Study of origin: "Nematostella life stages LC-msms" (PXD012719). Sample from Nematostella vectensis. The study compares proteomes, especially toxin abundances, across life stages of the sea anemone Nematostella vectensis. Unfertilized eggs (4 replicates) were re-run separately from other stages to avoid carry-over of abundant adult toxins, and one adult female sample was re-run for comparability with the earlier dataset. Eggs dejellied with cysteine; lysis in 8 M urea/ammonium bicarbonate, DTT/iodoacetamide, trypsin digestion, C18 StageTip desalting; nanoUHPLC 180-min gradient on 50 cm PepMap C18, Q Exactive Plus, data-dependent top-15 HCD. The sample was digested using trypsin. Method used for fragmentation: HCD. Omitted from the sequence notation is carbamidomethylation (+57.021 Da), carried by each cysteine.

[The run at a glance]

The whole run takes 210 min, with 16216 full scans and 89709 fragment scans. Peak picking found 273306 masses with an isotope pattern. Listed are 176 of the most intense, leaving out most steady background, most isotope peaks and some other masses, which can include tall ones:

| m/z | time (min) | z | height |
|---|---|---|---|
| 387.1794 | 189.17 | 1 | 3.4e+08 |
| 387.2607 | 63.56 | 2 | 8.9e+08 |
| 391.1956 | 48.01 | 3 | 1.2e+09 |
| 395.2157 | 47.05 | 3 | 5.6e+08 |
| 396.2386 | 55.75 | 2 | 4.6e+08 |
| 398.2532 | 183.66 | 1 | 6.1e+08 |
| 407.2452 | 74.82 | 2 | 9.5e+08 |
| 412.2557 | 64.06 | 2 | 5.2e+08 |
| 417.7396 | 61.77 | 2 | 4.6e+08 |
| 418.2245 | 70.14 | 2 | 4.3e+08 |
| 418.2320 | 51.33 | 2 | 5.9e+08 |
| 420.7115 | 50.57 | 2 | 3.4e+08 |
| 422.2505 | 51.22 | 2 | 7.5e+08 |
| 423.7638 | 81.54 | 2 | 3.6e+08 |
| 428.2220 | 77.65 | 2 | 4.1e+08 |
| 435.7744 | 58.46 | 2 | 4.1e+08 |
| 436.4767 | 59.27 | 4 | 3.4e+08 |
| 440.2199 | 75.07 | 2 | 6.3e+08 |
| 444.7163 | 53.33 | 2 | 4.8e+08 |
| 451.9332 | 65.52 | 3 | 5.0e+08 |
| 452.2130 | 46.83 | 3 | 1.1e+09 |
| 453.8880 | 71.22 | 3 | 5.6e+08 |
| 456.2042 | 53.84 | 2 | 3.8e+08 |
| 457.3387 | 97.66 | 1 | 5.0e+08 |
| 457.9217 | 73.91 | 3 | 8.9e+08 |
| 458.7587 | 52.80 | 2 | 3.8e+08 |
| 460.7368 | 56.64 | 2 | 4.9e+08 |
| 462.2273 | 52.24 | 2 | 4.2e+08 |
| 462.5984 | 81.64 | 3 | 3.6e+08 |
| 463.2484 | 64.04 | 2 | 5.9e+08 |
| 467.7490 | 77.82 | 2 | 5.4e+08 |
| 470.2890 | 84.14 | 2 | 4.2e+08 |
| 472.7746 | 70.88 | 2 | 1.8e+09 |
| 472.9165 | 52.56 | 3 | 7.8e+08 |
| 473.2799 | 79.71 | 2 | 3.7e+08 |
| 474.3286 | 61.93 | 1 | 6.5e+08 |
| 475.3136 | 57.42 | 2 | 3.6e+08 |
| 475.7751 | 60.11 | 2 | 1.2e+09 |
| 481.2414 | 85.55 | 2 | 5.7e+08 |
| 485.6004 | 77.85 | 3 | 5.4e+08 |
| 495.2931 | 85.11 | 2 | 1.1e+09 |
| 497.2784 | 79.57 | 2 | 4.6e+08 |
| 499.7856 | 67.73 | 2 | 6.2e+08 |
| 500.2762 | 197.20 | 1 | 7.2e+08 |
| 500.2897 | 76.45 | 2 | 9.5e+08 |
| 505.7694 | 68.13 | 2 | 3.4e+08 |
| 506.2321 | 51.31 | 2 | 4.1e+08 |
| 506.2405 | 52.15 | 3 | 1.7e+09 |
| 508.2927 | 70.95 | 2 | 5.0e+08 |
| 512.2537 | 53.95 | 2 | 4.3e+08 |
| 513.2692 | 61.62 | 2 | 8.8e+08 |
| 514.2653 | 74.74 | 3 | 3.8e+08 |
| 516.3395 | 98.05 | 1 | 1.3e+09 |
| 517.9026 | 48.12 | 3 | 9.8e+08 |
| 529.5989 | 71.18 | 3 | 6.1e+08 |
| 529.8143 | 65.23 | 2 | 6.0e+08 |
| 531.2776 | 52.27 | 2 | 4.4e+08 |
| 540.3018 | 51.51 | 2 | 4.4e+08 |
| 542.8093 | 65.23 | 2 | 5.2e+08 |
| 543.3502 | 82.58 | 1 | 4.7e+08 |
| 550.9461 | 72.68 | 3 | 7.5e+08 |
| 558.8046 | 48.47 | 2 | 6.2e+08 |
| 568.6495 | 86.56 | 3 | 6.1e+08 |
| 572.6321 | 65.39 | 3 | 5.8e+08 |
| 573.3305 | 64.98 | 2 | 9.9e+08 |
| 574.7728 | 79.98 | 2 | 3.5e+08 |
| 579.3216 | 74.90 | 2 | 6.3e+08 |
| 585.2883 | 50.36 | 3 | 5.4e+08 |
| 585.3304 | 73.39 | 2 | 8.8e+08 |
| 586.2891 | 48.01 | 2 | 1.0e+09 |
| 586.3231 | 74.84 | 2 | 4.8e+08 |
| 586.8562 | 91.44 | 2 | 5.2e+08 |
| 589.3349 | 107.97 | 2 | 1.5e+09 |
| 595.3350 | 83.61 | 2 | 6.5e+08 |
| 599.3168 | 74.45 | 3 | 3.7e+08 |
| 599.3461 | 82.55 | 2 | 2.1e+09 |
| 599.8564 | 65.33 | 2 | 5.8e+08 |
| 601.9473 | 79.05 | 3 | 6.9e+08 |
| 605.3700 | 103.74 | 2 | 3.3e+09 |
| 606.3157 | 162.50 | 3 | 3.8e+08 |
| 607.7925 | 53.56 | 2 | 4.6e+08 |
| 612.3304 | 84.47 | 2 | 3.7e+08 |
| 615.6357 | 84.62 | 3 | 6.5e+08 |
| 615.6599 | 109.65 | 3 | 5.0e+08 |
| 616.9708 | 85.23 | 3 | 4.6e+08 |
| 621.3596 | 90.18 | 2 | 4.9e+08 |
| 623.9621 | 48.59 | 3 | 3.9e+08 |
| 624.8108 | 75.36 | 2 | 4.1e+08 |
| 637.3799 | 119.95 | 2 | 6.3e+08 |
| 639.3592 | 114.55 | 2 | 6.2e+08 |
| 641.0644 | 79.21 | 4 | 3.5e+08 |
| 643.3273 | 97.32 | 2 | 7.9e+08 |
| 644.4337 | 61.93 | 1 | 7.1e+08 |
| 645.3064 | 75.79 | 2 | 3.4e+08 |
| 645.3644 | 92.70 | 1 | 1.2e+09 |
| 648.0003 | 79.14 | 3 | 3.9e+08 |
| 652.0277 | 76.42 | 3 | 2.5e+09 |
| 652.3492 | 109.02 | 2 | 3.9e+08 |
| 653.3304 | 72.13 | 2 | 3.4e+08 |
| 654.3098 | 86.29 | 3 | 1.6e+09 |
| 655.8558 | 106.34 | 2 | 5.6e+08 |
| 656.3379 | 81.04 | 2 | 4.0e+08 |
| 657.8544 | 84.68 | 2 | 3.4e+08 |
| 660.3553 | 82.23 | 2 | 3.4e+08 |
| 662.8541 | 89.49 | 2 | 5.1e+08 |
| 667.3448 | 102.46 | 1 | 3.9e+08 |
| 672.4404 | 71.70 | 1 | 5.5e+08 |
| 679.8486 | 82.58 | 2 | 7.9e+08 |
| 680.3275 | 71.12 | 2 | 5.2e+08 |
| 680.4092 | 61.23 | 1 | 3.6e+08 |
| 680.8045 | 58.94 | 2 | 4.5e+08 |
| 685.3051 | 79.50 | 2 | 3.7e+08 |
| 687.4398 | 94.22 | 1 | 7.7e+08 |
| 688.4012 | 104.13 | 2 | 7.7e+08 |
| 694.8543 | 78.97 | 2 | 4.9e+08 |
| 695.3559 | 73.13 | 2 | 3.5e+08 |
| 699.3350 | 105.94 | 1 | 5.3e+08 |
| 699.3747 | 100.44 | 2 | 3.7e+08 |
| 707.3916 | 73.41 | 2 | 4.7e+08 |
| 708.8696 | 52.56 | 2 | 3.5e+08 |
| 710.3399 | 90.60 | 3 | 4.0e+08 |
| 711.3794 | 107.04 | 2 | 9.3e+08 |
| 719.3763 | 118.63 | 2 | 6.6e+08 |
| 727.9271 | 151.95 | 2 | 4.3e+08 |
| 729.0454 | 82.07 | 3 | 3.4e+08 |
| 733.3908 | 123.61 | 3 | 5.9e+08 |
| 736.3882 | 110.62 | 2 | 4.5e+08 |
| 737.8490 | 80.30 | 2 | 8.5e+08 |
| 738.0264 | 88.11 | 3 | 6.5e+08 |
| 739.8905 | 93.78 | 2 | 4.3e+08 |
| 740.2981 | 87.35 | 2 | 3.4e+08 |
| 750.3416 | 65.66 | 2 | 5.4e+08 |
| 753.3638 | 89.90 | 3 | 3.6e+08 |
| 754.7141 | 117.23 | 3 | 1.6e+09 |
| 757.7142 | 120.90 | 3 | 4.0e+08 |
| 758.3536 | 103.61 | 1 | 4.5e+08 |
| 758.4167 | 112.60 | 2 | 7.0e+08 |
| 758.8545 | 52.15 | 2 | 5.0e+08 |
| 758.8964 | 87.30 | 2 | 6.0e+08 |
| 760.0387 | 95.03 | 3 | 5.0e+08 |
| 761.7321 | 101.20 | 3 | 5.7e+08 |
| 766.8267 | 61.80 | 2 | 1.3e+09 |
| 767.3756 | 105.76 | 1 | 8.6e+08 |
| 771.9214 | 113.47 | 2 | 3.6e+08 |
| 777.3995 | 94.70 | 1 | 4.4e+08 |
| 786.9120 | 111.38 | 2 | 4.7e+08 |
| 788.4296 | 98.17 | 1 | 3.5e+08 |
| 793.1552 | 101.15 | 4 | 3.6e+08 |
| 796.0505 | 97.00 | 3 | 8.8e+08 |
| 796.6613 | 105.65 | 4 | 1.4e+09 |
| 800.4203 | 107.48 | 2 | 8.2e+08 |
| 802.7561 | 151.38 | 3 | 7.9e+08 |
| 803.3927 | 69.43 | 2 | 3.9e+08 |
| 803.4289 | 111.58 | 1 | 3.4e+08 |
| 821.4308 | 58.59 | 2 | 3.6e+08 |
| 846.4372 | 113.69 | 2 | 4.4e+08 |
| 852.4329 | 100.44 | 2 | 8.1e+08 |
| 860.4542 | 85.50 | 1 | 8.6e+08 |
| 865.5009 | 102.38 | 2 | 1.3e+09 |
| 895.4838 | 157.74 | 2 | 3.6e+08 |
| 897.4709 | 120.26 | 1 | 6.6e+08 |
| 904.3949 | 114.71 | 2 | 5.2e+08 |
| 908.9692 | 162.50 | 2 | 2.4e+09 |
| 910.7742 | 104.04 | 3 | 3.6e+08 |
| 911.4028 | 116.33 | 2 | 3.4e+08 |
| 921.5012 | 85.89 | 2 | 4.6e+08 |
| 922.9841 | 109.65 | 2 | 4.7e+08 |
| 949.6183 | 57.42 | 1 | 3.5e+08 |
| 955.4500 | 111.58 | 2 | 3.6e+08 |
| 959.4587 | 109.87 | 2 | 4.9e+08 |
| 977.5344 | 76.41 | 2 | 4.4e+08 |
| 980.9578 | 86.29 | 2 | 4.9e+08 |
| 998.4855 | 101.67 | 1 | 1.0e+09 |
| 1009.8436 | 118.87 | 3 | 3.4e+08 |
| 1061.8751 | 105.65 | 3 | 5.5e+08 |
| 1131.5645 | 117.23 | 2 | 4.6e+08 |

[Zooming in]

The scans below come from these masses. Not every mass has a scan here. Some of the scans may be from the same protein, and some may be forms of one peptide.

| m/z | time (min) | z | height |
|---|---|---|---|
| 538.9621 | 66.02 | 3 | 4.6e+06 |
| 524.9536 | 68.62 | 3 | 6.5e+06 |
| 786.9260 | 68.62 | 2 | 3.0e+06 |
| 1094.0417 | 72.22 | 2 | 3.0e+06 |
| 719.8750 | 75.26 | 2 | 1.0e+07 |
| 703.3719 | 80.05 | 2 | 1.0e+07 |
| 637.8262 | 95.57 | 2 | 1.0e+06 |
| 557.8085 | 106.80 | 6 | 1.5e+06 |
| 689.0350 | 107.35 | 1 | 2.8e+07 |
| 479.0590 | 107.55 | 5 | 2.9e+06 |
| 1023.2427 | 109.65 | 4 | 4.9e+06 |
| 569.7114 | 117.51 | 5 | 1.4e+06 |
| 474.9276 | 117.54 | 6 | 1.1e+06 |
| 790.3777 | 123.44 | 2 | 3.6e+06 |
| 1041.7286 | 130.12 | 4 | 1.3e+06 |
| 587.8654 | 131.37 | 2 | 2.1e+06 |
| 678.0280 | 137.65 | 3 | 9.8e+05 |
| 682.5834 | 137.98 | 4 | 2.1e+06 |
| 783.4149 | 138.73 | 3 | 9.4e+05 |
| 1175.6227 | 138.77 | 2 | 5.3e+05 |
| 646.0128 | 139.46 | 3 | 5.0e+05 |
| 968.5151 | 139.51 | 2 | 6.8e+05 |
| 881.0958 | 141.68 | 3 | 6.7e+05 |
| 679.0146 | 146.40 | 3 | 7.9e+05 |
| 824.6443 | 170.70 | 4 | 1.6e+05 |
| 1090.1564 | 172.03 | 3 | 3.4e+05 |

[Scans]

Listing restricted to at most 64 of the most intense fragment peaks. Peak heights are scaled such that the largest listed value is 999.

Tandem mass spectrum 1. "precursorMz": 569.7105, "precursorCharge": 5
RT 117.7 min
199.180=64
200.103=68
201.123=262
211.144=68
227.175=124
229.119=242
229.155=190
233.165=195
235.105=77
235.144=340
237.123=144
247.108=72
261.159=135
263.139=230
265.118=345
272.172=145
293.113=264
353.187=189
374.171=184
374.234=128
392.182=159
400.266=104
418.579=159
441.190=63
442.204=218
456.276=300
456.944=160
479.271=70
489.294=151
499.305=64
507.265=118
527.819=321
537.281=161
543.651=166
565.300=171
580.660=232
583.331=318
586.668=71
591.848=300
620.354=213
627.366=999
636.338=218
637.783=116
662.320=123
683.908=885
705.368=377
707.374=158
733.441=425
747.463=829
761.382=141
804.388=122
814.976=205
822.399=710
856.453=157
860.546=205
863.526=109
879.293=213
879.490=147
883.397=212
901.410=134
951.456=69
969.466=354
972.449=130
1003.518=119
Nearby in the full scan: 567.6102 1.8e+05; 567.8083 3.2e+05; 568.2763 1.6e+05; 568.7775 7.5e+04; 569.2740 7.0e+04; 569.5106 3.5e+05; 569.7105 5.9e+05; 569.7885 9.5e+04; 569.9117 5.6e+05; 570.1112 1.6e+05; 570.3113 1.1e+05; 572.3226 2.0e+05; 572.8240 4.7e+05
What each peak is:
272.17 → y2+ +PR
400.27 → y3+ +K
747.46 → y6+ +PHL
374.23 → y6++
860.55 → y7+ +L
499.31 → y8++ +H
527.82 → y9++ +G
591.85 → y10++ +Q
627.37 → y11++ +A
418.58 → y11+++
683.91 → y12++ +L
456.28 → y12+++
733.44 → y13++ +V
489.29 → y13+++
814.98 → y14++ +Y
543.65 → y14+++
879.49 → y15++ +E
586.67 → y15+++
583.33 → y10-NH3++
565.30 → b5-H2O+
636.34 → b6-H2O+
707.37 → b7-H2O+
822.40 → b8-H2O+
969.47 → b9-H2O+
200.10 → int AQ
201.12 → int VE-CO
211.14 → int LP
229.12 → int VE
235.14 → int YV-CO
263.14 → int YV
265.12 → int EY-CO
293.11 → int EY
374.17 → int VEY-H2O
392.18 → int VEY
ID: EPVKEAADFVEYVLAQGHLPHLKPR picked at isotope +1
Match probability: 99%
From: UDP-glucuronosyltransferase (NEMVEDRAFT_v1g90373, A7RQW7)

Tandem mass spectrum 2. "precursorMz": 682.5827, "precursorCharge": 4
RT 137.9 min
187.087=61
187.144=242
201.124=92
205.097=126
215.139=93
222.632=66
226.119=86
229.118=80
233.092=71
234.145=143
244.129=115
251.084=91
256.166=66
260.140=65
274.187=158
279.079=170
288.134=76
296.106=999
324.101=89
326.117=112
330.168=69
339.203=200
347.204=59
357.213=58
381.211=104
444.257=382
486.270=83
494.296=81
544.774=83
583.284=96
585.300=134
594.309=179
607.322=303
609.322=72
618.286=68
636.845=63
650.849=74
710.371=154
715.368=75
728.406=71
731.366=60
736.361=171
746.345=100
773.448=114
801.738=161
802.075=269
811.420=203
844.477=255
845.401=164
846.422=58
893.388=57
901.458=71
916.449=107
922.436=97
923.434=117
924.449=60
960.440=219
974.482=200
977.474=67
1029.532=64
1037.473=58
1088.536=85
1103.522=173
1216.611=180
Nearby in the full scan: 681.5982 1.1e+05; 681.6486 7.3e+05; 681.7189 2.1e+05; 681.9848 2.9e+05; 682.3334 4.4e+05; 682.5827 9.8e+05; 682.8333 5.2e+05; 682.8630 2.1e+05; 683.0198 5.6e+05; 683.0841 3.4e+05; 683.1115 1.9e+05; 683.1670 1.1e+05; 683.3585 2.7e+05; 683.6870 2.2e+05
What each peak is:
234.15 → y2+ +SK
381.21 → y3+ +F
494.30 → y4+ +L
710.37 → y6+ +SE
811.42 → y7+ +T
974.48 → y8+ +Y
1103.52 → y9+ +E
1216.61 → y10+ +L
801.74 → y20+++
324.10 → b2+ +CY
296.11 → a2+
330.17 → int SEL
583.28 → int PDRVD
746.35 → int PDRVDY
802.08 → y20+++ iso1
ID: CYPDRVDYVDKVLEYTSELFSK picked at isotope +1
Match probability: 90%
From: Vacuolar protein sorting-associated protein 35 (NEMVEDRAFT_v1g161846, A7RRD4)

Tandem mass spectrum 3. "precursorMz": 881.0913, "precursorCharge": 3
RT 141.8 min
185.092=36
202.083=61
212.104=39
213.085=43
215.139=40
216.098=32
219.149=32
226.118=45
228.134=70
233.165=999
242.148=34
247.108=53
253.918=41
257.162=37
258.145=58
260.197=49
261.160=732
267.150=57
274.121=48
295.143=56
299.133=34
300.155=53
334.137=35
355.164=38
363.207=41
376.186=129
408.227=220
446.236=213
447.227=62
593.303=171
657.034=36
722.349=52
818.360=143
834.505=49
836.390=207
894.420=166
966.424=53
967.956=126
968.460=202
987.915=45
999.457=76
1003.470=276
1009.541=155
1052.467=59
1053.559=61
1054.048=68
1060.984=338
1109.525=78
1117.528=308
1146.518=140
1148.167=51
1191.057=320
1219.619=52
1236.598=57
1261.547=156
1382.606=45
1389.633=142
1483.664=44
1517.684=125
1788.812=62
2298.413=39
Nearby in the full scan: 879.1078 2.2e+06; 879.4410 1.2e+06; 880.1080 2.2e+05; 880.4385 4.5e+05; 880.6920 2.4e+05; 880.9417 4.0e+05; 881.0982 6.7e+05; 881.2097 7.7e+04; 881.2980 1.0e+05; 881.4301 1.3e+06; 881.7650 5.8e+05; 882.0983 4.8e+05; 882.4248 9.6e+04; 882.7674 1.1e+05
What each peak is:
446.24 → y4+
593.30 → y5+ +F
722.35 → y6+ +E
836.39 → y7+ +N
999.46 → y8+ +Y
1146.52 → y9+ +F
1261.55 → y10+ +D
1389.63 → y11+ +K
1517.68 → y12+ +Q
894.42 → y15++ +GNV
967.96 → y16++ +F
1003.47 → y17++ +A
1060.98 → y18++ +D
1117.53 → y19++ +L
1191.06 → y20++ +F
261.16 → b2+ +IF
408.23 → b3+ +F
257.16 → y2-H2O+
258.15 → y2-NH3+
1052.47 → y18-NH3++
233.17 → a2+
228.13 → int VQ
267.15 → int FF-CO
295.14 → int FF
300.16 → int LDA
334.14 → int DAF
376.19 → int FLD
968.46 → y16++ iso1
ID: IFFLDAFGNVQKDFYNEFGNQK
Match probability: 90%
From: Thioredoxin domain-containing protein 12 (NEMVEDRAFT_v1g163663, A7RX19)

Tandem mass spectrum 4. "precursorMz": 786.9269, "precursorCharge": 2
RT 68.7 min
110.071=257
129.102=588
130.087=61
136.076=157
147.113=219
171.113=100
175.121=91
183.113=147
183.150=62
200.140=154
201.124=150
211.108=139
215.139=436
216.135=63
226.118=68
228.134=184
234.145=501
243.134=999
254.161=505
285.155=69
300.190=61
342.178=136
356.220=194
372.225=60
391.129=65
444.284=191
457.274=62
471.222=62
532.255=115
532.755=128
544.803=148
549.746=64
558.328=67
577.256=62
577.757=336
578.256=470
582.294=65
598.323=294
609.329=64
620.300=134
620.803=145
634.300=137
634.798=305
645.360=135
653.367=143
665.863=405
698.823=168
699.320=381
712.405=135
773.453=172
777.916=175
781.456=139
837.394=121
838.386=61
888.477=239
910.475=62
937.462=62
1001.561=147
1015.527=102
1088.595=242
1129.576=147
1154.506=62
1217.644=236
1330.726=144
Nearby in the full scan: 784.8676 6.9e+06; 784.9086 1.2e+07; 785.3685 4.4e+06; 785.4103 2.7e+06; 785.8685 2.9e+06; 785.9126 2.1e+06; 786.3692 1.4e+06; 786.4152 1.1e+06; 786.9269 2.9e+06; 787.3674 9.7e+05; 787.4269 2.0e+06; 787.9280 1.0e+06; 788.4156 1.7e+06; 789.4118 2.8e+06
What each peak is:
147.11 → y1+ +K
234.15 → y2+ +S
444.28 → y4+ +PI
558.33 → y5+ +N
645.36 → y6+ +S
773.45 → y7+ +K
888.48 → y8+ +D
1001.56 → y9+ +I
1088.60 → y10+ +S
544.80 → y10++
1217.64 → y11+ +E
609.33 → y11++
1330.73 → y12+ +I
665.86 → y12++
243.13 → b2+ +LE
356.22 → b3+ +I
1015.53 → b9+
1129.58 → b10+ +N
129.10 → y1-H2O+
130.09 → y1-NH3+
216.14 → y2-H2O+
910.48 → b8-H2O+
215.14 → a2+
777.92 → p-H2O++
183.11 → int SI-H2O
201.12 → int SI
ID: LEIESIDKSNPISK
Match probability: 99%
From: Vacuolar protein sorting-associated protein 35 (NEMVEDRAFT_v1g161846, A7RRD4)

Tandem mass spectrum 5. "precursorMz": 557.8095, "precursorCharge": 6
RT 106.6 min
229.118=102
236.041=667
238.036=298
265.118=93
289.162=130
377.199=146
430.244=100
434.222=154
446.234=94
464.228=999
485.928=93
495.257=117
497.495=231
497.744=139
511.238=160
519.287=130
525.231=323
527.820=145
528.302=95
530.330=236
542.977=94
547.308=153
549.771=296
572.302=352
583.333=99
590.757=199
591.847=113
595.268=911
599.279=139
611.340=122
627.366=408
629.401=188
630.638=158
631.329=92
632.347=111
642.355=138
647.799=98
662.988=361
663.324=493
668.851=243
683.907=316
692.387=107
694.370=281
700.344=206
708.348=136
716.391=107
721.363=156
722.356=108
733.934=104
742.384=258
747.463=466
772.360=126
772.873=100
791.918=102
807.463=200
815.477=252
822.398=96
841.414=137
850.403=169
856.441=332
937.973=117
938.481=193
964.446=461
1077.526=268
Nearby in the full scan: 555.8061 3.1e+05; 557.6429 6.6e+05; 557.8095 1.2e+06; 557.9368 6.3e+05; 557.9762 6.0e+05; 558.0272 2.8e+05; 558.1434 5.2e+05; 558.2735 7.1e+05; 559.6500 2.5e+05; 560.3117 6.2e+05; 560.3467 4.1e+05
What each peak is:
747.46 → y6+
527.82 → y9++ +GHL
591.85 → y10++ +Q
627.37 → y11++ +A
683.91 → y12++ +L
611.34 → b11++
668.85 → b12++ +D
446.23 → b12+++
742.38 → b13++ +F
495.26 → b13+++
791.92 → b14++ +V
856.44 → b15++ +E
937.97 → b16++ +Y
583.33 → y10-NH3++
938.48 → b16++ iso1
ID: SRPREPVKEAADFVEYVLAQGHLPHLKPR picked at isotope +2
Match probability: 90%
From: UDP-glucuronosyltransferase (NEMVEDRAFT_v1g90373, A7RQW7)

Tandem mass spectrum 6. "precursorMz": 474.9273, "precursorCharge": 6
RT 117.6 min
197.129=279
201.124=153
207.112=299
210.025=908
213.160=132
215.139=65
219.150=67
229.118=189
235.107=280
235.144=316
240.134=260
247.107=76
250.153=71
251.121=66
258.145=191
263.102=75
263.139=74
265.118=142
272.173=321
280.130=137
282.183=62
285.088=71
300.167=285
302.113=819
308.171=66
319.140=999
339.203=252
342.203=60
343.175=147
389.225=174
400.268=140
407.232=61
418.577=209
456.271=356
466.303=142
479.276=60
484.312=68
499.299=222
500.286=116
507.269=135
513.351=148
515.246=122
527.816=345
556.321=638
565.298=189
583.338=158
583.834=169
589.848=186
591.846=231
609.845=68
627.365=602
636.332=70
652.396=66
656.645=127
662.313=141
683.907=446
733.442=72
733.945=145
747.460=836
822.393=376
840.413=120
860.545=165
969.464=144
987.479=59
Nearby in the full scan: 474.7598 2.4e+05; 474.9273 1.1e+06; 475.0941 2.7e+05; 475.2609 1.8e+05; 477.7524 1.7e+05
What each peak is:
272.17 → y2+ +PR
400.27 → y3+ +K
513.35 → y4+ +L
747.46 → y6+ +PH
860.55 → y7+ +L
499.30 → y8++ +H
527.82 → y9++ +G
591.85 → y10++ +Q
627.37 → y11++ +A
418.58 → y11+++
683.91 → y12++ +L
456.27 → y12+++
733.44 → y13++ +V
840.41 → b8+
987.48 → b9+ +F
583.34 → y10-NH3++
565.30 → b5-H2O+
636.33 → b6-H2O+
822.39 → b8-H2O+
969.46 → b9-H2O+
308.17 → int GHL
583.83 → y10-NH3++ iso1
733.95 → y13++ iso1
ID: EPVKEAADFVEYVLAQGHLPHLKPR picked at isotope +1
Match probability: 99%
From: UDP-glucuronosyltransferase (NEMVEDRAFT_v1g90373, A7RQW7)

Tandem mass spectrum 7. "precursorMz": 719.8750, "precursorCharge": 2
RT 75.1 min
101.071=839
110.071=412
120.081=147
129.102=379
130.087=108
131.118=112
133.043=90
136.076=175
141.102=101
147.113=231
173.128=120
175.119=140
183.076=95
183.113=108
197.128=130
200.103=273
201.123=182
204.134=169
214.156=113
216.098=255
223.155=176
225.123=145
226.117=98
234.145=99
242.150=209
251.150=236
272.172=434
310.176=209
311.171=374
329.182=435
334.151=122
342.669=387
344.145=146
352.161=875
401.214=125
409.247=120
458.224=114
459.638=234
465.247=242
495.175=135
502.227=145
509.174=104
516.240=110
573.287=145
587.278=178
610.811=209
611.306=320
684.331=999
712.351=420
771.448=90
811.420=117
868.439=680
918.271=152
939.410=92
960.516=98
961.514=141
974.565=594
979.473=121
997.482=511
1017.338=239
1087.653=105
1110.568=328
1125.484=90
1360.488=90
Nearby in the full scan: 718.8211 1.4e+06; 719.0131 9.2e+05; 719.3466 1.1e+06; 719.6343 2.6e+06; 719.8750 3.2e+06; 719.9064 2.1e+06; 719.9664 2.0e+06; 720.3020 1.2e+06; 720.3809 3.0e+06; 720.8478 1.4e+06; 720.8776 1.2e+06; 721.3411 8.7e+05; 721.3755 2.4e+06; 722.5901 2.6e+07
What each peak is:
147.11 → y1+ +K
310.18 → y2+ +Y
409.25 → y3+ +V
611.31 → y5+ +SD
712.35 → y6+ +T
811.42 → y7+ +V
868.44 → y8+ +G
997.48 → y9+ +E
1110.57 → y10+ +L
201.12 → b2+ +LS
329.18 → b3+ +Q
129.10 → y1-H2O+
130.09 → y1-NH3+
979.47 → y9-H2O+
610.81 → y11-H2O++
183.11 → b2-H2O+
311.17 → b3-H2O+
173.13 → a2+
458.22 → int SQLE
101.07 → immonium Q
136.08 → immonium Y
ID: LSQLEGVTSDVYK
Match probability: 99%
From: Vacuolar protein sorting-associated protein 35 (NEMVEDRAFT_v1g161846, A7RRD4)
Probably mixed in: CECSHEDVLDDLPADEPR, 3+, precursor 719.63. Ions: y1+ 175.12, y2+ 272.17, y3+ 401.21, y4+ 516.24, y5+ 587.28, y6+ 684.33, b7+ 918.27, b8+ 1017.34

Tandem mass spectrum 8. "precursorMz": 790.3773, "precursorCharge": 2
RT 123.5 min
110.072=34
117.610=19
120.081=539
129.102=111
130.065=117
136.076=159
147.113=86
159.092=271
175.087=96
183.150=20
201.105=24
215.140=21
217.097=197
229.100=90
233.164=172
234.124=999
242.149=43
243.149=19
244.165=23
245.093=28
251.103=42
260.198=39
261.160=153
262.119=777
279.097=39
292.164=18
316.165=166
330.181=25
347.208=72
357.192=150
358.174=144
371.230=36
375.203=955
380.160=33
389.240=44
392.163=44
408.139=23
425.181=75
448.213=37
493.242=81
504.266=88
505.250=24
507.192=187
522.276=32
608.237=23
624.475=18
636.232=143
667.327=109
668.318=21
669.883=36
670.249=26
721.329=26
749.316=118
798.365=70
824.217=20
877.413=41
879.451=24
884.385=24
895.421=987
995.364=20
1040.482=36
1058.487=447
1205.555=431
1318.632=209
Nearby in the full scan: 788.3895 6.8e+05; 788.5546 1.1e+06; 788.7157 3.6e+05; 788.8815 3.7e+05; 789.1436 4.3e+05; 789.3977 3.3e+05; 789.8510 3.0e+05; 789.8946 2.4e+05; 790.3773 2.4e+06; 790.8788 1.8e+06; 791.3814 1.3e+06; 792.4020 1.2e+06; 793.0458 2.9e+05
What each peak is:
147.11 → y1+ +K
260.20 → y2+ +L
389.24 → y3+ +E
504.27 → y4+ +D
667.33 → y5+ +Y
798.37 → y6+ +M
895.42 → y7+ +P
448.21 → y7++
1058.49 → y8+ +Y
1205.56 → y9+ +F
1318.63 → y10+ +L
262.12 → b2+ +NF
375.20 → b3+ +L
522.28 → b4+ +F
129.10 → y1-H2O+
371.23 → y3-H2O+
877.41 → y7-H2O+
1040.48 → y8-H2O+
245.09 → b2-NH3+
357.19 → b3-H2O+
358.17 → b3-NH3+
505.25 → b4-NH3+
234.12 → a2+
347.21 → a3+
201.11 → int PM-CO
229.10 → int PM
233.16 → int FL-CO
251.10 → int YD-CO
261.16 → int FL
279.10 → int YD
392.16 → int YPM
408.14 → int YDE
507.19 → int PMYD
636.23 → int PMYDE
749.32 → int PMYDEL
120.08 → immonium F
136.08 → immonium Y
ID: NFLFYPMYDELK
Match probability: 99%
From: UDP-glucuronosyltransferase (NEMVEDRAFT_v1g90373, A7RQW7)

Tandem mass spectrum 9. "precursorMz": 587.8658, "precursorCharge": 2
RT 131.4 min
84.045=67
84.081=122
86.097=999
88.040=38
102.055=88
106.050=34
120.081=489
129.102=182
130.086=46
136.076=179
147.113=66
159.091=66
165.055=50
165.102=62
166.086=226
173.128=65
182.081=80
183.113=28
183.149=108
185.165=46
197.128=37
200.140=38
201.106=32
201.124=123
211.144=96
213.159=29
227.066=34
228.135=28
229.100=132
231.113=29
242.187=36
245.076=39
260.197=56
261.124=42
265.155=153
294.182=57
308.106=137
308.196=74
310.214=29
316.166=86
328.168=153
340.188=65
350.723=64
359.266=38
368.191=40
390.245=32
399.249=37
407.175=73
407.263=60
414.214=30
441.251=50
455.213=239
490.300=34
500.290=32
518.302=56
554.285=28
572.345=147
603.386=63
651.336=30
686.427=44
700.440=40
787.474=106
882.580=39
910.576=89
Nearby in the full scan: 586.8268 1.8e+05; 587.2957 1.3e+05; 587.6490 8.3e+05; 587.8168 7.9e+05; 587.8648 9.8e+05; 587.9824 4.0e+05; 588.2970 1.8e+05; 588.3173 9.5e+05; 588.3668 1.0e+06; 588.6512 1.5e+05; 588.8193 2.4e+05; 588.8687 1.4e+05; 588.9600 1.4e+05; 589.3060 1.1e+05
What each peak is:
166.09 → y1+ +F
265.16 → y2+ +V
572.35 → y5+ +PPI
242.19 → b2+ +IK
490.30 → b4+ +FT
603.39 → b5+ +L
700.44 → b6+ +P
350.72 → b6++
399.25 → b7++ +P
910.58 → b8+ +I
390.25 → b7-H2O++
882.58 → a8+
183.15 → int LP-CO
185.17 → int IV-CO
211.14 → int LP
213.16 → int IV
308.20 → int LPP
310.21 → int PIV
407.26 → int PPIV
84.08 → immonium K-NH3
86.10 → immonium L/I
120.08 → immonium F
ID: IKFTLPPIVF
Match probability: 99%
From: Vacuolar protein sorting-associated protein 35 (NEMVEDRAFT_v1g161846, A7RRD4)

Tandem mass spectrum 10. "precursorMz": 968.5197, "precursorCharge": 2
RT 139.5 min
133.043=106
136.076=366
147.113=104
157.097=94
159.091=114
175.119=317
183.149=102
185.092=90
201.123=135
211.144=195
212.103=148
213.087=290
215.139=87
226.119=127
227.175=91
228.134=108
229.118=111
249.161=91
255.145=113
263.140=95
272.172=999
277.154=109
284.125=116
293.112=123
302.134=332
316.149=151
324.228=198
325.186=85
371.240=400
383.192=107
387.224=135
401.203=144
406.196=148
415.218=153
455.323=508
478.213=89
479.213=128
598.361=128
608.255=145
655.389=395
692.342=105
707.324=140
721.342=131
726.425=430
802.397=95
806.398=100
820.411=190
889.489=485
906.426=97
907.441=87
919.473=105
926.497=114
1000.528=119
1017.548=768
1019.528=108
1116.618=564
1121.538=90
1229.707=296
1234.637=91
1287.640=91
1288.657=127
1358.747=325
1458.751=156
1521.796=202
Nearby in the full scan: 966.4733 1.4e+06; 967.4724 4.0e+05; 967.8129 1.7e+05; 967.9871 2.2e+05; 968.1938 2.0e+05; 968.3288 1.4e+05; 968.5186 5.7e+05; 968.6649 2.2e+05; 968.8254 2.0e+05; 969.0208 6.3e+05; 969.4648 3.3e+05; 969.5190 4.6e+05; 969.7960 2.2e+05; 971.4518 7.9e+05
What each peak is:
175.12 → y1+ +R
272.17 → y2+ +P
371.24 → y3+ +V
598.36 → y5+ +NI
655.39 → y6+ +G
726.43 → y7+ +A
889.49 → y8+ +Y
1017.55 → y9+ +Q
1116.62 → y10+ +V
1229.71 → y11+ +L
1358.75 → y12+ +E
1521.80 → y13+ +Y
302.13 → b3+ +VSD
415.22 → b4+ +L
707.32 → b6+ +YE
820.41 → b7+ +L
919.47 → b8+ +V
255.15 → y2-NH3+
1000.53 → y9-NH3+
284.13 → b3-H2O+
802.40 → b7-H2O+
387.22 → a4+
201.12 → int DL-CO
228.13 → int VQ
229.12 → int DL
249.16 → int LY-CO
277.15 → int LY
293.11 → int YE
316.15 → int SDL
406.20 → int LYE
479.21 → int SDLY
136.08 → immonium Y
ID: VSDLYELVQYAGNIVPR
Match probability: 90%
From: Vacuolar protein sorting-associated protein 35 (NEMVEDRAFT_v1g161846, A7RRD4)

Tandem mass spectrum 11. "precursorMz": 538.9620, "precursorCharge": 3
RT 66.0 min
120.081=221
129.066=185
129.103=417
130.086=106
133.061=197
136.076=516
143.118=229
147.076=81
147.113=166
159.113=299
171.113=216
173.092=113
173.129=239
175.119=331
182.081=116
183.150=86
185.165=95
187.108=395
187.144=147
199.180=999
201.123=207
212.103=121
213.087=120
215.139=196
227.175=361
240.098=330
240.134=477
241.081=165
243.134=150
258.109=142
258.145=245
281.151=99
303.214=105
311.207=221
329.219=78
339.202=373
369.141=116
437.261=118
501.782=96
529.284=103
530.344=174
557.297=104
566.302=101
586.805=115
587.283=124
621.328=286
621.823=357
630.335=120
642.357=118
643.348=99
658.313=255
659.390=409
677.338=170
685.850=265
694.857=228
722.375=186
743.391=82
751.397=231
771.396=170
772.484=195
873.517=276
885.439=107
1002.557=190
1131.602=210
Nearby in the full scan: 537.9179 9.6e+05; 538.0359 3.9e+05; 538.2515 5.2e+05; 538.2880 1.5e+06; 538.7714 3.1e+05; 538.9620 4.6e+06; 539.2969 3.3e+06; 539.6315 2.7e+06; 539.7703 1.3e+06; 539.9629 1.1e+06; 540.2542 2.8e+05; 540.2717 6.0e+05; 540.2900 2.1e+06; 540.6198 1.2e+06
What each peak is:
175.12 → y1+ +R
303.21 → y2+ +K
530.34 → y4+ +NL
659.39 → y5+ +E
873.52 → y7+ +TI
437.26 → y7++
1002.56 → y8+ +E
501.78 → y8++
1131.60 → y9+ +E
566.30 → y9++
630.34 → y10++ +Q
694.86 → y11++ +E
751.40 → y12++ +L
227.18 → b2+ +IL
642.36 → y5-NH3+
557.30 → y9-H2O++
621.33 → y10-H2O++
621.82 → y10-NH3++
685.85 → y11-H2O++
199.18 → a2+
ID: ILEQEETIENLKR
Match probability: 99%
From: Uncharacterized protein (NEMVEDRAFT_v1g206837, A7S4V4)

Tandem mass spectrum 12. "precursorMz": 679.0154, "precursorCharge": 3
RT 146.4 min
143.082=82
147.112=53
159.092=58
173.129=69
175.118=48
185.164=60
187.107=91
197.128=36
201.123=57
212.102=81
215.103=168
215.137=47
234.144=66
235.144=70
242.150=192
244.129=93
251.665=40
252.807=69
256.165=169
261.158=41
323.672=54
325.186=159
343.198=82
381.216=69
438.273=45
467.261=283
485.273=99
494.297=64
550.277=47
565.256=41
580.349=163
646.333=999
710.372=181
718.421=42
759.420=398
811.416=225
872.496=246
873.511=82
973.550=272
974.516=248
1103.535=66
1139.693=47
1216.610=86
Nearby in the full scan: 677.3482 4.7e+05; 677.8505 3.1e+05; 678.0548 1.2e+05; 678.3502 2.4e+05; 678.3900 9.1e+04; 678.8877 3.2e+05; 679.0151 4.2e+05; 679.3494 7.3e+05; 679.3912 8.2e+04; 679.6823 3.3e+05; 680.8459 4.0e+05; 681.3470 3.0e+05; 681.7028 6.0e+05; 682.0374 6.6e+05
What each peak is:
147.11 → y1+ +K
234.14 → y2+ +S
381.22 → y3+ +F
494.30 → y4+ +L
710.37 → y6+ +SE
811.42 → y7+ +T
1103.54 → y9+ +EY
1216.61 → y10+ +L
215.10 → b2+ +VD
187.11 → a2+
ID: VDYVDKVLEYTSELFSK
Match probability: 99%
From: Vacuolar protein sorting-associated protein 35 (NEMVEDRAFT_v1g161846, A7RRD4)

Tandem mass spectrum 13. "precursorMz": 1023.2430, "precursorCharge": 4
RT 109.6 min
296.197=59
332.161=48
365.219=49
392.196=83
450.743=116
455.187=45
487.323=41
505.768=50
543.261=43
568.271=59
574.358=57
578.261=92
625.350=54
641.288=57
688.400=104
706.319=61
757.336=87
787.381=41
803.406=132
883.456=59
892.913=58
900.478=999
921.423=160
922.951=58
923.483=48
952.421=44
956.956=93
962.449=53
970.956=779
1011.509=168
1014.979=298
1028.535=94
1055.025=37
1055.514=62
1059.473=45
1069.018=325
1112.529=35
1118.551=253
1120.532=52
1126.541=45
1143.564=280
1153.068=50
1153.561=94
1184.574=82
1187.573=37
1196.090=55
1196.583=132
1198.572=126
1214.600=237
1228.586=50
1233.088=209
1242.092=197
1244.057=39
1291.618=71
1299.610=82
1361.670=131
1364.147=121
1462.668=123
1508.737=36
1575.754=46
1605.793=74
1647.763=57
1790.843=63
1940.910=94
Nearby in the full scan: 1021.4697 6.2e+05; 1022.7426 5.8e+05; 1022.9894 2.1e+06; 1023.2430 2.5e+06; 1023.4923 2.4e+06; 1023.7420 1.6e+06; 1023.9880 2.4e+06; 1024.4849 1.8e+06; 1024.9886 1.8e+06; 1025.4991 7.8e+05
What each peak is:
487.32 → y4+
574.36 → y5+ +S
688.40 → y6+ +N
900.48 → y8+ +PD
450.74 → y8++
1028.54 → y9+ +Q
1143.56 → y10+ +D
1214.60 → y11+ +A
1361.67 → y12+ +F
1508.74 → y13+ +F
1605.79 → y14+ +P
803.41 → y14++
625.35 → b5+
1112.53 → b11+
1647.76 → b16+
892.91 → b17++ +H
921.42 → b18++ +G
1940.91 → b19+ +V
970.96 → b19++
1069.02 → b21++ +PV
1118.55 → b22++ +V
1198.57 → b23++ +C
1242.09 → b24++ +S
1364.15 → b26++ +PF
883.46 → y8-NH3+
1011.51 → y9-NH3+
505.77 → y9-H2O++
1126.54 → y10-NH3+
1196.58 → y11-H2O+
962.45 → b19-NH3++
1233.09 → b24-H2O++
296.20 → int VPV
332.16 → int SPF
392.20 → int PFF
455.19 → int QPDN
543.26 → int PVVCS
578.26 → int PFFAD
641.29 → int PDNSNL
706.32 → int PFFADQ
ID: LFINHGGANGMAETAYHGVPVVCSPFFADQPDNSNLLK picked at isotope +2
Match probability: 99%
From: UDP-glucuronosyltransferase (NEMVEDRAFT_v1g90373, A7RQW7)

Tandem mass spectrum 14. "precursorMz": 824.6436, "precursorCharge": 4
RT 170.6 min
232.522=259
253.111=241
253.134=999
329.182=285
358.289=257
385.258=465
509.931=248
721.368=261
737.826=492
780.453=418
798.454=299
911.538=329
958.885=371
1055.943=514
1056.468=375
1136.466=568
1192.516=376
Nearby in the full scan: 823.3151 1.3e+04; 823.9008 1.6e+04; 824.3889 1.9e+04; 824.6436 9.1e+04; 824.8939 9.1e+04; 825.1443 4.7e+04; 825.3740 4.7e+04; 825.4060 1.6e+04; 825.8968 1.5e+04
What each peak is:
385.26 → y3+ +PLR
737.83 → y12++
1192.52 → y19++
329.18 → b3+ +SQL
ID: SQLAAITLIICTFEQMSCFGEENHEPLR picked at isotope +1
Match probability: 55%
From: Vacuolar protein sorting-associated protein 35 (NEMVEDRAFT_v1g161846, A7RRD4), if the peptide is right

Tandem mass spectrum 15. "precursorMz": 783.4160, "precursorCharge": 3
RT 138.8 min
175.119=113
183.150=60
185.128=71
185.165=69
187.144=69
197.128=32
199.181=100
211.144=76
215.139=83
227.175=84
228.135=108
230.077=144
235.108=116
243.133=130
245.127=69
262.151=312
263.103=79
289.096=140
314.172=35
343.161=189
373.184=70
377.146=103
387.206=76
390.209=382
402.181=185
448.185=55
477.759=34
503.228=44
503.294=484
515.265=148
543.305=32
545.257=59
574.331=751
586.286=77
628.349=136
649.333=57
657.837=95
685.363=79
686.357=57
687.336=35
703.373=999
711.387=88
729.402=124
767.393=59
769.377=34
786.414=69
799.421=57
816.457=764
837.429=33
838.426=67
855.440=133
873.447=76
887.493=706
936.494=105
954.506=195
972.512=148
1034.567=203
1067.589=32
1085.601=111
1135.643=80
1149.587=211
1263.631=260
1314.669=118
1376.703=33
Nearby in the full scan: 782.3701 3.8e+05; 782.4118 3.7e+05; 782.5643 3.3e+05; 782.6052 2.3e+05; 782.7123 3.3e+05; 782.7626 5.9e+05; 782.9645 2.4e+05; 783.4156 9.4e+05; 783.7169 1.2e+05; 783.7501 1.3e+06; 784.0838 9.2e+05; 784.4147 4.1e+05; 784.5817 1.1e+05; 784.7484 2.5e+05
What each peak is:
175.12 → y1+ +R
262.15 → y2+ +S
390.21 → y3+ +Q
503.29 → y4+ +L
574.33 → y5+ +A
703.37 → y6+ +E
816.46 → y7+ +L
887.49 → y8+ +A
1034.57 → y9+ +F
1149.59 → y10+ +D
1263.63 → y11+ +N
227.18 → b2+ +IL
387.21 → b3+ +C
515.27 → b4+ +Q
628.35 → b5+ +L
729.40 → b6+ +T
786.41 → b7+ +G
873.45 → b8+ +S
972.51 → b9+ +V
1085.60 → b10+ +I
1314.67 → b12+ +ND
245.13 → y2-NH3+
373.18 → y3-NH3+
685.36 → y6-H2O+
711.39 → b6-H2O+
855.44 → b8-H2O+
954.51 → b9-H2O+
1067.59 → b10-H2O+
199.18 → a2+
185.13 → int AL
187.14 → int LT-CO
197.13 → int LT-H2O
215.14 → int LT
228.14 → int IN
230.08 → int ND
235.11 → int DF-CO
243.13 → int LE
263.10 → int DF
289.10 → int CQ
314.17 → int ALE
343.16 → int IND
377.15 → int NDF
402.18 → int LCQ
448.19 → int NDFA
503.23 → int CQLT
ID: ILCQLTGSVINDFALEALQSR
Match probability: 99%
From: Uncharacterized protein (NEMVEDRAFT_v1g224047, A8DUW1)

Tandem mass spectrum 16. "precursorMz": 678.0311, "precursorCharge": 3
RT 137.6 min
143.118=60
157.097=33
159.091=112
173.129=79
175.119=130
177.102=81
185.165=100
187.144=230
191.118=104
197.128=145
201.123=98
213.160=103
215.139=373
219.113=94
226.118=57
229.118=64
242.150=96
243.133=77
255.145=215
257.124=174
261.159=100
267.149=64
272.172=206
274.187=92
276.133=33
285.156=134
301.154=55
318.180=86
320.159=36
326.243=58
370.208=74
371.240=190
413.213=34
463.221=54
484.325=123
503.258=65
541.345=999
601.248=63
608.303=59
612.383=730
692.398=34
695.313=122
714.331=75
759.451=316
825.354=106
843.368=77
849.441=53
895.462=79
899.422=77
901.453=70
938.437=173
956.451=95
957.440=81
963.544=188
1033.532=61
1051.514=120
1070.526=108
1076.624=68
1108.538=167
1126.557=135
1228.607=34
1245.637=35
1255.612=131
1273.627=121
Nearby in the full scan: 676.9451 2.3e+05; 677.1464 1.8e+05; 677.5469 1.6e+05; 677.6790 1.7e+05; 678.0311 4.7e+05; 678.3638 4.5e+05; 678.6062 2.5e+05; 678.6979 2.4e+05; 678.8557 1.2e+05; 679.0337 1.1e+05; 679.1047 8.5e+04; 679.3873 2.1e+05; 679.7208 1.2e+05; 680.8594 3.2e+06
What each peak is:
175.12 → y1+ +R
272.17 → y2+ +P
371.24 → y3+ +V
484.33 → y4+ +L
541.35 → y5+ +G
612.38 → y6+ +A
759.45 → y7+ +F
963.54 → y9+ +GF
1076.62 → y10+ +L
692.40 → y13++ +HGI
895.46 → y16++ +YNE
243.13 → b2+ +EI
843.37 → b7+
956.45 → b8+ +I
1126.56 → b10+ +LG
1273.63 → b11+ +F
255.15 → y2-NH3+
825.35 → b7-H2O+
938.44 → b8-H2O+
1051.51 → b9-H2O+
1108.54 → b10-H2O+
1255.61 → b11-H2O+
215.14 → a2+
185.17 → int LV-CO
191.12 → int FA-CO
197.13 → int VP
213.16 → int LV
219.11 → int FA
242.15 → int AGL
276.13 → int FAG
318.18 → int LGF
ID: EIYNEHGILGFFAGLVPR
Match probability: 90%
From: Uncharacterized protein (NEMVEDRAFT_v1g224047, A8DUW1)

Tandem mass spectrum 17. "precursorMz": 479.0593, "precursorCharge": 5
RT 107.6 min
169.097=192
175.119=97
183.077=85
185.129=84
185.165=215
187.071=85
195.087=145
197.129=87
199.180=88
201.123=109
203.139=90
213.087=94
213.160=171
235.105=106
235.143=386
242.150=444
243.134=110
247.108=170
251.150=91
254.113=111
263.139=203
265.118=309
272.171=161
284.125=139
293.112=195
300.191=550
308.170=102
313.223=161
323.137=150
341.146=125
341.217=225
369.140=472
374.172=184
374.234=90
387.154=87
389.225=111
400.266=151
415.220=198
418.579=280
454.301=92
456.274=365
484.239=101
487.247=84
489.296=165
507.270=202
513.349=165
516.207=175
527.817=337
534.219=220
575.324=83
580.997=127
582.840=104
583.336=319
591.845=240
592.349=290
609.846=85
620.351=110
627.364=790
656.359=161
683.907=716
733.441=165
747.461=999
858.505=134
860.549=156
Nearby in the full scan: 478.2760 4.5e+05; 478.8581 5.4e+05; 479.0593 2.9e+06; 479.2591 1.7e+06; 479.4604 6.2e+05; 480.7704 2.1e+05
What each peak is:
175.12 → y1+ +R
272.17 → y2+ +P
400.27 → y3+ +K
513.35 → y4+ +L
747.46 → y6+ +PH
374.23 → y6++
860.55 → y7+ +L
527.82 → y9++ +GH
591.85 → y10++ +Q
627.36 → y11++ +A
418.58 → y11+++
683.91 → y12++ +L
456.27 → y12+++
733.44 → y13++ +V
489.30 → y13+++
387.15 → b4+
534.22 → b5+ +F
583.34 → y10-NH3++
183.08 → b2-H2O+
254.11 → b3-H2O+
369.14 → b4-H2O+
516.21 → b5-H2O+
185.13 → int LA
185.17 → int VL-CO
187.07 → int AD
195.09 → int GH
213.16 → int VL
235.14 → int YV-CO
251.15 → int HL
263.14 → int YV
265.12 → int EY-CO
293.11 → int EY
308.17 → int GHL
592.35 → y10++ iso1
ID: EAADFVEYVLAQGHLPHLKPR picked at isotope +1
Match probability: 99%
From: UDP-glucuronosyltransferase (NEMVEDRAFT_v1g90373, A7RQW7)

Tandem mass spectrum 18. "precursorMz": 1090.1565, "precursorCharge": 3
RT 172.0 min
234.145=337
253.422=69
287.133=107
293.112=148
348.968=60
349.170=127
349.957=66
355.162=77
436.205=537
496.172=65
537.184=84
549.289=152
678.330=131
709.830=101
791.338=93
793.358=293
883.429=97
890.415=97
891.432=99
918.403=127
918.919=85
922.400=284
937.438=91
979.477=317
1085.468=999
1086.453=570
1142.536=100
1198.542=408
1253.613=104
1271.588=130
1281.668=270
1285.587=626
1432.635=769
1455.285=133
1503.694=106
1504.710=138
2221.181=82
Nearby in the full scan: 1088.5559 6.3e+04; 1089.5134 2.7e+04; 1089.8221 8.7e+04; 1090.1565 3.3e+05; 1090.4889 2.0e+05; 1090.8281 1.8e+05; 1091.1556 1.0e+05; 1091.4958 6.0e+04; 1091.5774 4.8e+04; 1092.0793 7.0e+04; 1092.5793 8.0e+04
What each peak is:
234.15 → y2+ +SK
349.17 → y3+ +D
436.21 → y4+ +S
549.29 → y5+ +I
678.33 → y6+ +E
793.36 → y7+ +D
922.40 → y8+ +E
1085.47 → y9+ +Y
1198.54 → y10+ +I
1285.59 → y11+ +S
1432.64 → y12+ +F
1503.69 → y13+ +A
979.48 → b10+
1142.54 → b11+ +Y
1271.59 → b12+ +E
890.42 → b9-H2O+
287.13 → int SQA
293.11 → int YE
537.18 → int YEDE
1504.71 → y13+ iso1
ID: VGFSTSETVAYEFMSQAFSIYEDEISDSK picked at isotope +1
Match probability: 98%
From: Vacuolar protein sorting-associated protein 35 (NEMVEDRAFT_v1g161846, A7RRD4)

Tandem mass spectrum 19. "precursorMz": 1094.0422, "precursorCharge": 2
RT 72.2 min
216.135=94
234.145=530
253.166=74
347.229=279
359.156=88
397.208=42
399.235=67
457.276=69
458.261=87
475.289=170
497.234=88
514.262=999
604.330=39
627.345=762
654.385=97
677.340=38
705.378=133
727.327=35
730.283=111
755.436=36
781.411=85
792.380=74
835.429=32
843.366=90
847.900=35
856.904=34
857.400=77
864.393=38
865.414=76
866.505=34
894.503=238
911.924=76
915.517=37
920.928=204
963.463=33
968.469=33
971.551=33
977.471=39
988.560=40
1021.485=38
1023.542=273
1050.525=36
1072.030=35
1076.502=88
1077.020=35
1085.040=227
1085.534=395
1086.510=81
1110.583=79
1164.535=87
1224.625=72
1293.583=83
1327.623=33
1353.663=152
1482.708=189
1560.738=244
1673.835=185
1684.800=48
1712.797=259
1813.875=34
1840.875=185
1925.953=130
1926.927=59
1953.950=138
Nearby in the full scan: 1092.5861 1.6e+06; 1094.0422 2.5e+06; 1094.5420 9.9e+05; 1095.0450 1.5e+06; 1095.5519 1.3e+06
What each peak is:
234.15 → y2+ +SK
347.23 → y3+ +I
475.29 → y4+ +Q
604.33 → y5+ +E
705.38 → y6+ +T
963.46 → y8+ +EE
1164.54 → y10+ +SN
1293.58 → y11+ +E
1560.74 → y14+ +PGL
1673.84 → y15+ +L
399.24 → b3+ +IRE
514.26 → b4+ +D
627.35 → b5+ +L
781.41 → b7+ +PG
894.50 → b8+ +L
1023.54 → b9+ +E
1110.58 → b10+ +S
1224.63 → b11+ +N
1353.66 → b12+ +E
677.34 → b12++
1482.71 → b13+ +E
792.38 → b14++ +T
1712.80 → b15+ +E
856.90 → b15++
920.93 → b16++ +Q
1953.95 → b17+ +I
977.47 → b17++
216.14 → y2-H2O+
457.28 → y4-H2O+
458.26 → y4-NH3+
253.17 → b2-NH3+
497.23 → b4-NH3+
847.90 → b15-H2O++
911.92 → b16-H2O++
968.47 → b17-H2O++
866.51 → a8+
1684.80 → a15+
1925.95 → a17+
1085.04 → p-H2O++
1085.53 → p-NH3++
359.16 → int TEQ
397.21 → int PGLE
ID: IREDLPGLESNEETEQISK
Match probability: 99%
From: Vacuolar protein sorting-associated protein 35 (NEMVEDRAFT_v1g161846, A7RRD4)

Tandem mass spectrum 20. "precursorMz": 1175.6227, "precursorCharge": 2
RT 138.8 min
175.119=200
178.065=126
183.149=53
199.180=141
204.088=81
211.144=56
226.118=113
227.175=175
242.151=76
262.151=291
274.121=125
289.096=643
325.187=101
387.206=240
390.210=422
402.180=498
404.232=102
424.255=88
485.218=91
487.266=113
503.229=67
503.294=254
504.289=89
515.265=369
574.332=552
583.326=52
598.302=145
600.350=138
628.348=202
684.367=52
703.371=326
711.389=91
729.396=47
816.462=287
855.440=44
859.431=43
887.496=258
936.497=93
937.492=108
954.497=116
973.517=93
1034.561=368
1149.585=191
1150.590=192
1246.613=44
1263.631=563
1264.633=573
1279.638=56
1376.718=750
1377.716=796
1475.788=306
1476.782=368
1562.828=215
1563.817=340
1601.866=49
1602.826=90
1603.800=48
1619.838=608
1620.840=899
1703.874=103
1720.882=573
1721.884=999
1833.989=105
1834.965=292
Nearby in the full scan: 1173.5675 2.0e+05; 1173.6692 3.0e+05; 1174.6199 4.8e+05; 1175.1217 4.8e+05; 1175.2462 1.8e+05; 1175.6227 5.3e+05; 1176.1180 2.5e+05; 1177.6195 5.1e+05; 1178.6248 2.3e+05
What each peak is:
175.12 → y1+ +R
262.15 → y2+ +S
390.21 → y3+ +Q
503.29 → y4+ +L
574.33 → y5+ +A
703.37 → y6+ +E
816.46 → y7+ +L
887.50 → y8+ +A
1034.56 → y9+ +F
1149.59 → y10+ +D
1263.63 → y11+ +N
1376.72 → y12+ +I
1475.79 → y13+ +V
1562.83 → y14+ +S
1619.84 → y15+ +G
1720.88 → y16+ +T
227.18 → b2+ +IL
387.21 → b3+ +C
515.27 → b4+ +Q
628.35 → b5+ +L
729.40 → b6+ +T
1246.61 → y11-NH3+
1602.83 → y15-NH3+
1703.87 → y16-NH3+
711.39 → b6-H2O+
855.44 → b8-H2O+
199.18 → a2+
487.27 → a4+
600.35 → a5+
242.15 → int QL
274.12 → int LC
289.10 → int CQ
402.18 → int LCQ
503.23 → int CQLT
1150.59 → y10+ iso1
1264.63 → y11+ iso1
1377.72 → y12+ iso1
1476.78 → y13+ iso1
1620.84 → y15+ iso1
1721.88 → y16+ iso1
ID: ILCQLTGSVINDFALEALQSR picked at isotope +2
Match probability: 99%
From: Uncharacterized protein (NEMVEDRAFT_v1g224047, A8DUW1)

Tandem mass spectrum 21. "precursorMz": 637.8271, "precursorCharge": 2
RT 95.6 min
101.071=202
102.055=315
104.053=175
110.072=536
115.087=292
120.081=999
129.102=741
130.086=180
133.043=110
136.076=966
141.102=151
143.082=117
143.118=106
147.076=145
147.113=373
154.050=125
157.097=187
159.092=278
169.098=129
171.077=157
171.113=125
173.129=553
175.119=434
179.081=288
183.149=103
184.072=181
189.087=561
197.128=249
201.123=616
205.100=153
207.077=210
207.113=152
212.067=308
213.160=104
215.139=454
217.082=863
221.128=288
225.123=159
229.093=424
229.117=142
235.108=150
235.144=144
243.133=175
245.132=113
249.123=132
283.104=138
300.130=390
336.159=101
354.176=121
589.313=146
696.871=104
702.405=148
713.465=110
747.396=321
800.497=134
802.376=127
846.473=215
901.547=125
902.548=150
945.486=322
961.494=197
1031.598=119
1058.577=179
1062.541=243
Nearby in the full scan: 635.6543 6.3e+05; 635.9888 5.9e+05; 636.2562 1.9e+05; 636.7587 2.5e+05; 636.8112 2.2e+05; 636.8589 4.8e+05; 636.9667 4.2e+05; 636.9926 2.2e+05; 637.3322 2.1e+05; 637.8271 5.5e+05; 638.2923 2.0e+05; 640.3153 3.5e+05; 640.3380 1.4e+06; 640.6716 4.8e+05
What each peak is:
147.11 → y1+ +K
589.31 → y5+
702.41 → y6+ +L
945.49 → y8+ +DQ
1058.58 → y9+ +L
217.08 → b2+ +SE
129.10 → y1-H2O+
130.09 → y1-NH3+
189.09 → a2+
101.07 → immonium Q
102.06 → immonium E
ID: SELDQLDDIVK
Match probability: 99%
From: Photolyase/cryptochrome alpha/beta domain-containing protein (NEMVEDRAFT_v1g223118, A7T6S3)

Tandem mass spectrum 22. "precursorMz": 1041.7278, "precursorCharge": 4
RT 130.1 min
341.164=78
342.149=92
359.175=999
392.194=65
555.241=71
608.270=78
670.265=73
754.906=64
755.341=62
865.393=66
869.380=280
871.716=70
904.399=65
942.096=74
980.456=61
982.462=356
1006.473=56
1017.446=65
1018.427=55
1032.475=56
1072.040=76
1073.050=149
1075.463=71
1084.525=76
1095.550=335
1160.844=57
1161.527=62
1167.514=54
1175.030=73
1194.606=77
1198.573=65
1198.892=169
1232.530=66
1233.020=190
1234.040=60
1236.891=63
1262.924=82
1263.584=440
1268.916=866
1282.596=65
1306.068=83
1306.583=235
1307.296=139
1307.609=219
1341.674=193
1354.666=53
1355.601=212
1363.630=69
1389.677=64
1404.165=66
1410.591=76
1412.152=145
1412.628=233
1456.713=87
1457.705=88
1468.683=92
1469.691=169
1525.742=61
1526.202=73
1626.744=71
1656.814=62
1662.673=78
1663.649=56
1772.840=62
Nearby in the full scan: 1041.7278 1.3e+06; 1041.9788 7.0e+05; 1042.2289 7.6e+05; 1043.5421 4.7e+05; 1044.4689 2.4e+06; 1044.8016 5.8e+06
What each peak is:
392.19 → y3+ +MNK
608.27 → y5+ +SE
755.34 → y6+ +F
869.38 → y7+ +N
982.46 → y8+ +L
1095.55 → y9+ +L
1194.61 → y10+ +V
1341.67 → y11+ +F
1456.71 → y12+ +D
1656.81 → y14+ +SI
1072.04 → y19++
1268.92 → y33+++
359.18 → b3+ +NML
341.16 → b3-H2O+
342.15 → b3-NH3+
555.24 → int PDIND
670.27 → int PDINDD
1457.71 → y12+ iso1
ID: NMLPDINDDNEDRPEHDGSVKDSIDFVLLNFSEMNK picked at isotope +1
Match probability: 10%
Lower-ranked matches: NMLPDIN(deam)DDNEDRPEHDGSVKDSIDFVLLNFSEMNK (confidence 10%); NMLPDINDDNEDR(cit)PEHDGSVKDSIDFVLLNFSEMNK (confidence 10%); NMLPDINDDN(deam)EDRPEHDGSVKDSIDFVLLNFSEMNK (confidence 5%)
From: Vacuolar protein sorting-associated protein 35 (NEMVEDRAFT_v1g161846, A7RRD4), if the peptide is right

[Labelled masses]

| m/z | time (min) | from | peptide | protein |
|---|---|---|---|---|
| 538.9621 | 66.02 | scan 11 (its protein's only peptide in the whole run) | ILEQEETIENLKR | Uncharacterized protein (A7S4V4) (rests on one peptide) |
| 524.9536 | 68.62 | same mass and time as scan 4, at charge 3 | LEIESIDKSNPISK | Vacuolar protein sorting-associated protein 35 (A7RRD4) |
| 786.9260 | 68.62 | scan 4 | LEIESIDKSNPISK | Vacuolar protein sorting-associated protein 35 (A7RRD4) |
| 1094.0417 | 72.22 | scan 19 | IREDLPGLESNEETEQISK | Vacuolar protein sorting-associated protein 35 (A7RRD4) |
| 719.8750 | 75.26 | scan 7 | LSQLEGVTSDVYK | Vacuolar protein sorting-associated protein 35 (A7RRD4) |
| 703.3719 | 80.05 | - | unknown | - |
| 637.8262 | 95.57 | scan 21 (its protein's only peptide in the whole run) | SELDQLDDIVK | Photolyase/cryptochrome alpha/beta domain-containing protein (A7T6S3) (rests on one peptide) |
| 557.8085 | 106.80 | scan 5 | SRPREPVKEAADFVEYVLAQGHLPHLKPR picked at isotope +2 | UDP-glucuronosyltransferase (A7RQW7) |
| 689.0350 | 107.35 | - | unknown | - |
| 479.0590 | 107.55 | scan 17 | EAADFVEYVLAQGHLPHLKPR picked at isotope +1 | UDP-glucuronosyltransferase (A7RQW7) |
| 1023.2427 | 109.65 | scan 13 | LFINHGGANGMAETAYHGVPVVCSPFFADQPDNSNLLK picked at isotope +2 | UDP-glucuronosyltransferase (A7RQW7) |
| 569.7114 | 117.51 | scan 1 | EPVKEAADFVEYVLAQGHLPHLKPR picked at isotope +1 | UDP-glucuronosyltransferase (A7RQW7) |
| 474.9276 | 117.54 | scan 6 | EPVKEAADFVEYVLAQGHLPHLKPR picked at isotope +1 | UDP-glucuronosyltransferase (A7RQW7) |
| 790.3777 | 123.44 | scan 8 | NFLFYPMYDELK | UDP-glucuronosyltransferase (A7RQW7) |
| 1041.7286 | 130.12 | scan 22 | NMLPDINDDNEDRPEHDGSVKDSIDFVLLNFSEMNK picked at isotope +1 (only a guess) | Vacuolar protein sorting-associated protein 35 (A7RRD4), if the peptide is right |
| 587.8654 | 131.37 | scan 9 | IKFTLPPIVF | Vacuolar protein sorting-associated protein 35 (A7RRD4) |
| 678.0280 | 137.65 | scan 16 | EIYNEHGILGFFAGLVPR | Uncharacterized protein (A8DUW1) |
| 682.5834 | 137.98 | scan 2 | CYPDRVDYVDKVLEYTSELFSK picked at isotope +1 | Vacuolar protein sorting-associated protein 35 (A7RRD4) |
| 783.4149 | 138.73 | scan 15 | ILCQLTGSVINDFALEALQSR | Uncharacterized protein (A8DUW1) |
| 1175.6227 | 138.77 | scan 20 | ILCQLTGSVINDFALEALQSR picked at isotope +2 | Uncharacterized protein (A8DUW1) |
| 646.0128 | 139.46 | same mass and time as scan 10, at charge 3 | VSDLYELVQYAGNIVPR | Vacuolar protein sorting-associated protein 35 (A7RRD4) |
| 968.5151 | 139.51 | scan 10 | VSDLYELVQYAGNIVPR | Vacuolar protein sorting-associated protein 35 (A7RRD4) |
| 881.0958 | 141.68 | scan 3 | IFFLDAFGNVQKDFYNEFGNQK | Thioredoxin domain-containing protein 12 (A7RX19) |
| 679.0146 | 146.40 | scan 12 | VDYVDKVLEYTSELFSK | Vacuolar protein sorting-associated protein 35 (A7RRD4) |
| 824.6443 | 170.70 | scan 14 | SQLAAITLIICTFEQMSCFGEENHEPLR picked at isotope +1 (uncertain) | Vacuolar protein sorting-associated protein 35 (A7RRD4), if the peptide is right |
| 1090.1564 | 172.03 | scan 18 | VGFSTSETVAYEFMSQAFSIYEDEISDSK picked at isotope +1 | Vacuolar protein sorting-associated protein 35 (A7RRD4) |

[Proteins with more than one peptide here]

- Scans 1, 5, 6, 8, 13 and 17: 5 peptides of UDP-glucuronosyltransferase (NEMVEDRAFT_v1g90373, A7RQW7). These scans cover residues 88-99, 235-272 and 316-344 of its 392 residues.
- Scans 2, 4, 7, 9, 10, 12, 18 and 19: 8 peptides of Vacuolar protein sorting-associated protein 35 (NEMVEDRAFT_v1g161846, A7RRD4). These scans cover residues 62-78, 200-212, 333-368, 497-506, 566-594 and 722-740 of its 768 residues. Scans 14 and 22 may belong here too.
- Scans 15, 16 and 20: 2 peptides of Uncharacterized protein (NEMVEDRAFT_v1g224047, A8DUW1). These scans cover residues 1-21 and 318-335 of its 377 residues.